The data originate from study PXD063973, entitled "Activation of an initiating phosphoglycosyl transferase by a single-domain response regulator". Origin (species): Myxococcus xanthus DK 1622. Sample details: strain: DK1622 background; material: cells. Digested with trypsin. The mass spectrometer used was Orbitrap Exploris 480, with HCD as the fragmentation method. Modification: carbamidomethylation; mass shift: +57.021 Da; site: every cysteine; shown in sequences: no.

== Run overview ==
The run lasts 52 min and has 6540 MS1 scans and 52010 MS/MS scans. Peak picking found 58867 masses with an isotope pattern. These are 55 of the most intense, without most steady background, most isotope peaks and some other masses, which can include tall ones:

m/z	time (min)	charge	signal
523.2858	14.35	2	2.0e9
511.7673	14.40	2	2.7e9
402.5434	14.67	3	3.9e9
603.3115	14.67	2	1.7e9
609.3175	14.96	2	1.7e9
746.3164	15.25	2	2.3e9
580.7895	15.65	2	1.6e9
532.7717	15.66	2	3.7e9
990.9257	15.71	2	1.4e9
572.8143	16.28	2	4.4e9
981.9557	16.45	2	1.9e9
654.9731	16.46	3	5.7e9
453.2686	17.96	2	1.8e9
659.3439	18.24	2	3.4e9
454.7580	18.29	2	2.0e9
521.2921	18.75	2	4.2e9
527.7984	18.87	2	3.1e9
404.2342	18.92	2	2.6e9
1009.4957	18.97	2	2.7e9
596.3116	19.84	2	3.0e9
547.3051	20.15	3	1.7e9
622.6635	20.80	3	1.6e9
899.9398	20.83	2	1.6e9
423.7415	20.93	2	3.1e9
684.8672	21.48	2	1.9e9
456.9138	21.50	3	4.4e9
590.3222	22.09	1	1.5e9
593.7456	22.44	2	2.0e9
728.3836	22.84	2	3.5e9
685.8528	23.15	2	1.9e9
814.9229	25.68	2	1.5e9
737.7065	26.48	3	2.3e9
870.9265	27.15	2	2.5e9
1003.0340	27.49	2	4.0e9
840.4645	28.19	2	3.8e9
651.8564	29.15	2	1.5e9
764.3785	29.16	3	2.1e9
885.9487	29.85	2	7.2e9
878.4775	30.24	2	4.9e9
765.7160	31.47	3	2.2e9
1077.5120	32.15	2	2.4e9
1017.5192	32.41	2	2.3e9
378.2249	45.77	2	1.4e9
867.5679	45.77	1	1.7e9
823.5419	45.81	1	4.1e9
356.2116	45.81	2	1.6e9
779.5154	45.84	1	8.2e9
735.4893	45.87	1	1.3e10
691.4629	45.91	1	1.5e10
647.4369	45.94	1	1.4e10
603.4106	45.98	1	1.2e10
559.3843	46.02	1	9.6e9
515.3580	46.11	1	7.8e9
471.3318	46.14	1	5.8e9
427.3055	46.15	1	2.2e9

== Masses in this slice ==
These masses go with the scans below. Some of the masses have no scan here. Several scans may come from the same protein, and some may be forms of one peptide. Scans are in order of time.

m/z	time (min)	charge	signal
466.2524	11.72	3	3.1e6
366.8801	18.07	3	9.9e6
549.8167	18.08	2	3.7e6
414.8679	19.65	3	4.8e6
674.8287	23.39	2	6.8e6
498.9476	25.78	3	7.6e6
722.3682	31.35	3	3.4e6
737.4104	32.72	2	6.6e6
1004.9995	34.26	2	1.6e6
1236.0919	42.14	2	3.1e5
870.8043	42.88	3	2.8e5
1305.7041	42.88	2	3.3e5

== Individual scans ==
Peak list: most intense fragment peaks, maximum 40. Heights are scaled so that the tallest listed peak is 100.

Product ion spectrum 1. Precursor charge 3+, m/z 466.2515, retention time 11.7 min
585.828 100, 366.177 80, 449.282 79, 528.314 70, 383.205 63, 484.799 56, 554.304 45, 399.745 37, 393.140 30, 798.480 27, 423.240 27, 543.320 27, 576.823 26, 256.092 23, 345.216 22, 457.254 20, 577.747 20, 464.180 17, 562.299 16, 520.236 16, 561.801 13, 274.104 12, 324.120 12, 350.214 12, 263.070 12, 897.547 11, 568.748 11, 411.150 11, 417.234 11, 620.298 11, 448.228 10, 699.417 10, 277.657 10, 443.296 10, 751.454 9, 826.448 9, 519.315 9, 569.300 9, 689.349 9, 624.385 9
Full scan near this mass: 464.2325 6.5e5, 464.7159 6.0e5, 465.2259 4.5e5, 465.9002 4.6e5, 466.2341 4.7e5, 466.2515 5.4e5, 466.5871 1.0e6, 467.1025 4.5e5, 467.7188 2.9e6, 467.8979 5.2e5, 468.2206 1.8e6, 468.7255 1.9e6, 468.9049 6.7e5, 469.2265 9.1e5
Ion assignments: 345.216 = y3 | 543.320 = y5 | 699.417 = y6 | 350.214 = y6^2 | 798.480 = y7 | 399.745 = y7^2 | 897.547 = y8 | 449.282 = y8^2 | 484.799 = y9^2 | 528.314 = y10^2 | 585.828 = y11^2 | 423.240 = y12^3 | 519.315 = y10-18^2 | 576.823 = y11-18^2 | 324.120 = b3-18 | 411.150 = b4-18 | 256.092 = DSA-18 internal | 274.104 = DSA internal
Match: EPDSAVVRPTPTK (prob. 0.99)

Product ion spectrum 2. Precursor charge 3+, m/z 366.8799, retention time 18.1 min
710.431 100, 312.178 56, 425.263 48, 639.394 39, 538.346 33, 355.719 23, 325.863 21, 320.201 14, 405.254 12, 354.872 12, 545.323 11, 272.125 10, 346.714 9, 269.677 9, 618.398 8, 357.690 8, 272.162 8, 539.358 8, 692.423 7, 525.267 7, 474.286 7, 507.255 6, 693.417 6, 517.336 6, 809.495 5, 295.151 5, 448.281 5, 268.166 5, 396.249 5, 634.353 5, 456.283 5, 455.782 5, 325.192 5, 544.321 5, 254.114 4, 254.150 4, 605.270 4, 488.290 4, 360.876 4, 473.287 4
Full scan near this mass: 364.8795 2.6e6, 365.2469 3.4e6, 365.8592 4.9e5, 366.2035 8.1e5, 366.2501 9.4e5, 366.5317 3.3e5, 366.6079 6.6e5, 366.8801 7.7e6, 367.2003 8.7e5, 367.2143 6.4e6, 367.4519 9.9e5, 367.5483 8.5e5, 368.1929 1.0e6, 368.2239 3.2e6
Ion assignments: 312.178 = y2 | 425.263 = y3 | 538.346 = y4 | 269.677 = y4^2 | 639.394 = y5 | 320.201 = y5^2 | 710.431 = y6 | 355.719 = y6^2 | 809.495 = y7 | 405.254 = y7^2 | 455.782 = y8^2 | 295.151 = y2-17 | 692.423 = y6-18 | 346.714 = y6-18^2 | 396.249 = y7-18^2 | 272.125 = b3-18 | 360.876 = precursor-18^3 | 254.150 = TVA-18 internal | 272.162 = TVA internal | 456.283 = y8^2 13C
Match: STTVATLIHR (prob. 0.99)

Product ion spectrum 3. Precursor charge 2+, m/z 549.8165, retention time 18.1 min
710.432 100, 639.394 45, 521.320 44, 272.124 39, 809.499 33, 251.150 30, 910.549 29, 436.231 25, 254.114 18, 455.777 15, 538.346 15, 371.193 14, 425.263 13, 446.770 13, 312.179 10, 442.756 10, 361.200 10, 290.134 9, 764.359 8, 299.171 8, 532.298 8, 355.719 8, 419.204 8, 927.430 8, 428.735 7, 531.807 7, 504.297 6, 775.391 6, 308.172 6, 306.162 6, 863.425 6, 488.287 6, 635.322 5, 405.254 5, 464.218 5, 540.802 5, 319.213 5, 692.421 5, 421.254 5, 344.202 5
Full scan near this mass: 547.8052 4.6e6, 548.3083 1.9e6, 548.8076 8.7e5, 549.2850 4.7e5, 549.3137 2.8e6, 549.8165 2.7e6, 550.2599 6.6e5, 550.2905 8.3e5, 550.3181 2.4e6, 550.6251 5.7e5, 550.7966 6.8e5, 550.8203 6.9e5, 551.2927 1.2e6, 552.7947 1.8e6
Same neutral mass as scan 2, in a different charge state and at about the same time. Recurring here: that scan's y3, y4, y5, y6, y6^2, y7, y7^2 and y8^2.
Ion assignments: 312.179 = y2 | 425.263 = y3 | 538.346 = y4 | 639.394 = y5 | 710.432 = y6 | 355.719 = y6^2 | 809.499 = y7 | 405.254 = y7^2 | 910.549 = y8 | 455.777 = y8^2 | 290.134 = b3 | 521.320 = y4-17 | 692.421 = y6-18 | 446.770 = y8-18^2 | 272.124 = b3-18 | 371.193 = b4-18 | 251.150 = IH internal
Match: STTVATLIHR (prob. 0.99)

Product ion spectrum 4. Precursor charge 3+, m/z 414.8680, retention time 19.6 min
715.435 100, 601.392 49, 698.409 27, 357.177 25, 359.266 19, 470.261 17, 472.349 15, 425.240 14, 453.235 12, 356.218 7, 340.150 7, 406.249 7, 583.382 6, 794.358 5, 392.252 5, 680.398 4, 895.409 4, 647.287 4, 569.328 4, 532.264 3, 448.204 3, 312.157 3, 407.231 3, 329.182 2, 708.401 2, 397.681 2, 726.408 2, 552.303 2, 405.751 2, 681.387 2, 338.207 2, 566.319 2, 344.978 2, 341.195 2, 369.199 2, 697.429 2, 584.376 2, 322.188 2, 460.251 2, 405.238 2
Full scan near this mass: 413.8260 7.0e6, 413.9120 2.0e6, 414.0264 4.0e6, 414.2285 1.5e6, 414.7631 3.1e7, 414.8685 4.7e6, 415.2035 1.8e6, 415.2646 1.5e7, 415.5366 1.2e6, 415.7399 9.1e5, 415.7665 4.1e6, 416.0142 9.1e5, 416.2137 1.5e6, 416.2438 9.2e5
Ion assignments: 369.199 = y3 | 532.264 = y4 | 647.287 = y5 | 794.358 = y6 | 397.681 = y6^2 | 895.409 = y7 | 448.204 = y7^2
Match: LAYTFDYHGR (prob. 0.90)
Likely co-fragmented peptide: IGEGLVELKLPHGEHGGHGK [z=5] - 341.195 = y3 | 357.177 = b4 | 470.261 = b5 | 569.328 = b6

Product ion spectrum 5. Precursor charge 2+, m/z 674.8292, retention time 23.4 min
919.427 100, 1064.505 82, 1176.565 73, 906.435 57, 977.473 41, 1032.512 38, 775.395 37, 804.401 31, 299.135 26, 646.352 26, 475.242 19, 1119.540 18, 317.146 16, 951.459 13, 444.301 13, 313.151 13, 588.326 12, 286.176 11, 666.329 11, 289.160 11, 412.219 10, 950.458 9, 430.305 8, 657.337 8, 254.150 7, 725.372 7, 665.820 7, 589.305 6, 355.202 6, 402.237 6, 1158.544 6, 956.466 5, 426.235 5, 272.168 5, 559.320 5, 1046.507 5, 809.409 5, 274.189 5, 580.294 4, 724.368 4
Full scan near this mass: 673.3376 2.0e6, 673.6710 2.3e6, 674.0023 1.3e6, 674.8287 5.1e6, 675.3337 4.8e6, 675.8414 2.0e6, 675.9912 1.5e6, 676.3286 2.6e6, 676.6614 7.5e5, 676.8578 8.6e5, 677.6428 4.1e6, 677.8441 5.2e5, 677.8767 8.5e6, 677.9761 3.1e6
Ion assignments: 289.160 = y2 | 475.242 = y3 | 588.326 = y4 | 804.401 = y6 | 919.427 = y7 | 1032.512 = y8 | 1119.540 = y9 | 1176.565 = y10 | 317.146 = b4 | 1158.544 = y10-18 | 299.135 = b4-18 | 412.219 = b5-18 | 665.820 = precursor-18^2
Match: TAGSIDESLWNR (prob. 0.99)
Likely co-fragmented peptide: TALSAMESDGIVR [z=2] - 274.189 = y2 | 286.176 = b3 | 559.320 = y5 | 646.352 = y6 | 775.395 = y7 | 906.435 = y8 | 977.473 = y9 | 1064.505 = y10

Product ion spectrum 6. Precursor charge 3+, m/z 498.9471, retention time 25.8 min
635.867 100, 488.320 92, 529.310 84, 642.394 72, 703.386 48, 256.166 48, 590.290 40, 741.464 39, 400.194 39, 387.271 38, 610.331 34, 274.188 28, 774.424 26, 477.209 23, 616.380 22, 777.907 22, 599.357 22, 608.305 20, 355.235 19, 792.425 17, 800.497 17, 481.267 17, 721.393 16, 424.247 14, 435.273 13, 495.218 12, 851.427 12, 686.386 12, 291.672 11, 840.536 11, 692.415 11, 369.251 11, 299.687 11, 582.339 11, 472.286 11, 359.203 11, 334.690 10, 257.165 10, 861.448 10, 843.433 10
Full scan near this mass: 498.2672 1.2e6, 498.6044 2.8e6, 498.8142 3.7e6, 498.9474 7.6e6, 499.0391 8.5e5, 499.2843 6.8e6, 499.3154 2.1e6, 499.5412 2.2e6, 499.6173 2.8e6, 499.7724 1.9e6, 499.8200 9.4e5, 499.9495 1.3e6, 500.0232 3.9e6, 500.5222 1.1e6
Ion assignments: 274.188 = y2 | 387.271 = y3 | 488.320 = y4 | 616.380 = y5 | 495.218 = b4 | 608.305 = b5 | 721.393 = b6 | 792.425 = b7 | 257.165 = y2-17 | 599.357 = y5-17 | 299.687 = y5-18^2 | 686.386 = y6-17 | 477.209 = b4-18 | 590.290 = b5-18 | 703.386 = b6-18 | 774.424 = b7-18 | 861.448 = b8-18 | 435.273 = HLLA internal
Match: EDLHLLASQTLVR (prob. 0.99)
Likely co-fragmented peptide: GVVVLGISPR [z=2] - 256.166 = b3 | 355.235 = b4 | 359.203 = y3 | 472.286 = y4 | 529.310 = y5 | 642.394 = y6 | 741.464 = y7 | 840.536 = y8

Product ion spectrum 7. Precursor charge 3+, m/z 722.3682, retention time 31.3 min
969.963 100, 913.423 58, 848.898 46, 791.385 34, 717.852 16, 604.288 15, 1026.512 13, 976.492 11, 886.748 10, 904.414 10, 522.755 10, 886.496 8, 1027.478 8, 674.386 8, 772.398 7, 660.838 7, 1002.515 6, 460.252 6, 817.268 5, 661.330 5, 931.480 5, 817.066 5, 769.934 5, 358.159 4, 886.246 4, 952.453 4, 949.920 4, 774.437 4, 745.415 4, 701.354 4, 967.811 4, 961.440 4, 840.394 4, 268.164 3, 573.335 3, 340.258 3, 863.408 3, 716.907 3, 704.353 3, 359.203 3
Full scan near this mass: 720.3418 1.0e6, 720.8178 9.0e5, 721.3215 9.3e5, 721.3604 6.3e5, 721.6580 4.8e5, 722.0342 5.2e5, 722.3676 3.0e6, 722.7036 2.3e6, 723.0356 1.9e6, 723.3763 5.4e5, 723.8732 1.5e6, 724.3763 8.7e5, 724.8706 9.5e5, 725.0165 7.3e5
Ion assignments: 522.755 = y8^2 | 604.288 = y9^2 | 717.852 = y11^2 | 791.385 = y12^2 | 848.898 = y13^2 | 913.423 = y14^2 | 969.963 = y15^2 | 1026.512 = y16^2 | 340.258 = b3 | 1027.478 = y8-17 | 840.394 = y13-17^2 | 904.414 = y14-18^2 | 961.440 = y15-17^2 | 358.159 = LED internal
Match: LLLEDFNIYPQTEEERR (prob. 0.99)

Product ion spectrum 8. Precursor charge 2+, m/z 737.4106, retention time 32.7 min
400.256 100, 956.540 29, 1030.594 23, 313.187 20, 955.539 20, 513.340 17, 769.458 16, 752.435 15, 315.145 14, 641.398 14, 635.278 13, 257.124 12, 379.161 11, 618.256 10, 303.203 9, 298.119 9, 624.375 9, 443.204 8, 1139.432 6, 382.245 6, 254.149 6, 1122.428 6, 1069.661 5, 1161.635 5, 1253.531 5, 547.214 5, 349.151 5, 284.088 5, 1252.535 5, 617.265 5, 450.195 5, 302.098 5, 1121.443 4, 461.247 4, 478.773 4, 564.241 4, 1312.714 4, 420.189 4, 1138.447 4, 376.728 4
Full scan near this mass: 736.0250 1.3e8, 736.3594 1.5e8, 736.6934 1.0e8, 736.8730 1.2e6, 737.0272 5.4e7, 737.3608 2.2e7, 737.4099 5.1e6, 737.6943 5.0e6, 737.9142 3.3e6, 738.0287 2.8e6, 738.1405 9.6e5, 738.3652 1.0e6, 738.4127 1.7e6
Ion assignments: 1030.594 = y9 | 1161.635 = y10 | 313.187 = b3
Match: IAQMPVLFEQVAK (prob. 0.60)
Likely co-fragmented peptide: SQYANAMEGDALWQQLPVGK [z=3] - 303.203 = y3 | 379.161 = b3 | 400.256 = y4 | 450.195 = b4 | 513.340 = y5 | 564.241 = b5 | 635.278 = b6 | 641.398 = y6 | 769.458 = y7 | 955.539 = y8 | 1138.447 = b11

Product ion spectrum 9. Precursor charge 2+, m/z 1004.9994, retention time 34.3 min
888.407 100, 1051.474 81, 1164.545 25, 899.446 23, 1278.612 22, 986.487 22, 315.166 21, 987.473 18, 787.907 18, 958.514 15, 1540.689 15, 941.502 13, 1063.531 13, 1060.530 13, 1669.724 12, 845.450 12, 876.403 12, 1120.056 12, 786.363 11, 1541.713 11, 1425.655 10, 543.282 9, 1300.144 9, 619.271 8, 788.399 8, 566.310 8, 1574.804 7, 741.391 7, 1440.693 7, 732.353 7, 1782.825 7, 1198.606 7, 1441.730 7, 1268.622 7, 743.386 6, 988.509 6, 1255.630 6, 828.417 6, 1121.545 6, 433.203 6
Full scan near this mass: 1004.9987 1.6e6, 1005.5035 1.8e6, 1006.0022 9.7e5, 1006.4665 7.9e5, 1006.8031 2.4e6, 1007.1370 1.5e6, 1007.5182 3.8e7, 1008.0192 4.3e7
Ion assignments: 433.203 = y3 | 888.407 = y7 | 1051.474 = y8 | 1164.545 = y9 | 1278.612 = y10 | 1425.655 = y11 | 1540.689 = y12 | 1669.724 = y13 | 1782.825 = y14 | 845.450 = b7 | 958.514 = b8 | 566.310 = b5-18 | 828.417 = b7-17 | 941.502 = b8-17
Match: LLLEDFNIYPQTEEER (prob. 0.99)

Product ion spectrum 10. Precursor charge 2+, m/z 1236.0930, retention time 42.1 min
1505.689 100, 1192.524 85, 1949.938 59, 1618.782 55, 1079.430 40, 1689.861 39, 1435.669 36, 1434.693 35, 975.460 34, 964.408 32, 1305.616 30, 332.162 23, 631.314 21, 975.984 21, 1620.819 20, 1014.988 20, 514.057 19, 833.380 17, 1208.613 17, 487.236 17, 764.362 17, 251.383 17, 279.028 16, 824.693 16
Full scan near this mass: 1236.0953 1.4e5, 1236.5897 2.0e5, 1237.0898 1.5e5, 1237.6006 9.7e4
Ion assignments: 631.314 = y5 | 833.380 = y7 | 964.408 = y8 | 1079.430 = y9 | 1192.524 = y10 | 1305.616 = y11 | 1505.689 = y13 | 1618.782 = y14 | 1949.938 = y17 | 975.460 = y17^2 | 764.362 = b7-18 | 1620.819 = b15-18 | 332.162 = PYA internal
Match: FSSLSPYALAEILDMSDAQQER (prob. 0.90)

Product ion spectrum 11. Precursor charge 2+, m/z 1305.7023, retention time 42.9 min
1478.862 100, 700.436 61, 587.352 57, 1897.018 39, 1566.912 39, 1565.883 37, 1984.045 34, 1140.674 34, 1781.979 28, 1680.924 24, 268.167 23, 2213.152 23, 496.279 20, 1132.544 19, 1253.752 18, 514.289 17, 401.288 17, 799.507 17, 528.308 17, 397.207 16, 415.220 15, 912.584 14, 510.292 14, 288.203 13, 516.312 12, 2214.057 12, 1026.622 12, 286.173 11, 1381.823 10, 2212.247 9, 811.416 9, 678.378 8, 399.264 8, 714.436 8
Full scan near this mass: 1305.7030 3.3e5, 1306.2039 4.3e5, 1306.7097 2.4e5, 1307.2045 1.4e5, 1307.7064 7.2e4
Ion assignments: 288.203 = y2 | 401.288 = y3 | 516.312 = y4 | 587.352 = y5 | 700.436 = y6 | 799.507 = y7 | 912.584 = y8 | 1026.622 = y9 | 1140.674 = y10 | 1253.752 = y11 | 1381.823 = y12 | 1478.862 = y13 | 1565.883 = y14 | 1680.924 = y15 | 1781.979 = y16 | 1897.018 = y17 | 1984.045 = y18 | 286.173 = b3 | 399.264 = b4 | 514.289 = b5 | 1132.544 = b11 | 268.167 = b3-18 | 496.279 = b5-18 | 811.416 = b8-18 | 415.220 = SVID internal
Match: VSVIDLSDTDSPQLNNLVIADILR (prob. 0.99)

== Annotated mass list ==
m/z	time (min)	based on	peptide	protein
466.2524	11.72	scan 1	EPDSAVVRPTPTK	Helicase HerA central domain-containing protein (Q1D3R6)
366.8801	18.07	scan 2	STTVATLIHR	Helicase HerA central domain-containing protein (Q1D3R6)
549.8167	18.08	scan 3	STTVATLIHR	Helicase HerA central domain-containing protein (Q1D3R6)
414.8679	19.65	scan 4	LAYTFDYHGR	Helicase HerA central domain-containing protein (Q1D3R6)
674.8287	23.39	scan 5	TAGSIDESLWNR	Helicase HerA central domain-containing protein (Q1D3R6)
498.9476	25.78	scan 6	EDLHLLASQTLVR	Helicase HerA central domain-containing protein (Q1D3R6)
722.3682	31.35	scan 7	LLLEDFNIYPQTEEERR	Helicase HerA central domain-containing protein (Q1D3R6)
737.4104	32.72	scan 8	IAQMPVLFEQVAK (uncertain)	Helicase HerA central domain-containing protein (Q1D3R6), if the peptide is right
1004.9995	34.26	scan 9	LLLEDFNIYPQTEEER	Helicase HerA central domain-containing protein (Q1D3R6)
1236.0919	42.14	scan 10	FSSLSPYALAEILDMSDAQQER	Helicase HerA central domain-containing protein (Q1D3R6)
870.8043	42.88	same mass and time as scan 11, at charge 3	VSVIDLSDTDSPQLNNLVIADILR	Helicase HerA central domain-containing protein (Q1D3R6)
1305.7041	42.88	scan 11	VSVIDLSDTDSPQLNNLVIADILR	Helicase HerA central domain-containing protein (Q1D3R6)

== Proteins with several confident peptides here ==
- Scans 1, 2, 3, 4, 5, 6, 7, 9, 10 and 11: 9 peptides of Helicase HerA central domain-containing protein (MXAN_4539, Q1D3R6). These scans cover residues 112-124, 172-184, 226-235, 318-327, 398-419, 429-445, 583-606 and 707-718 of its 753 residues. Scan 8 may belong here too.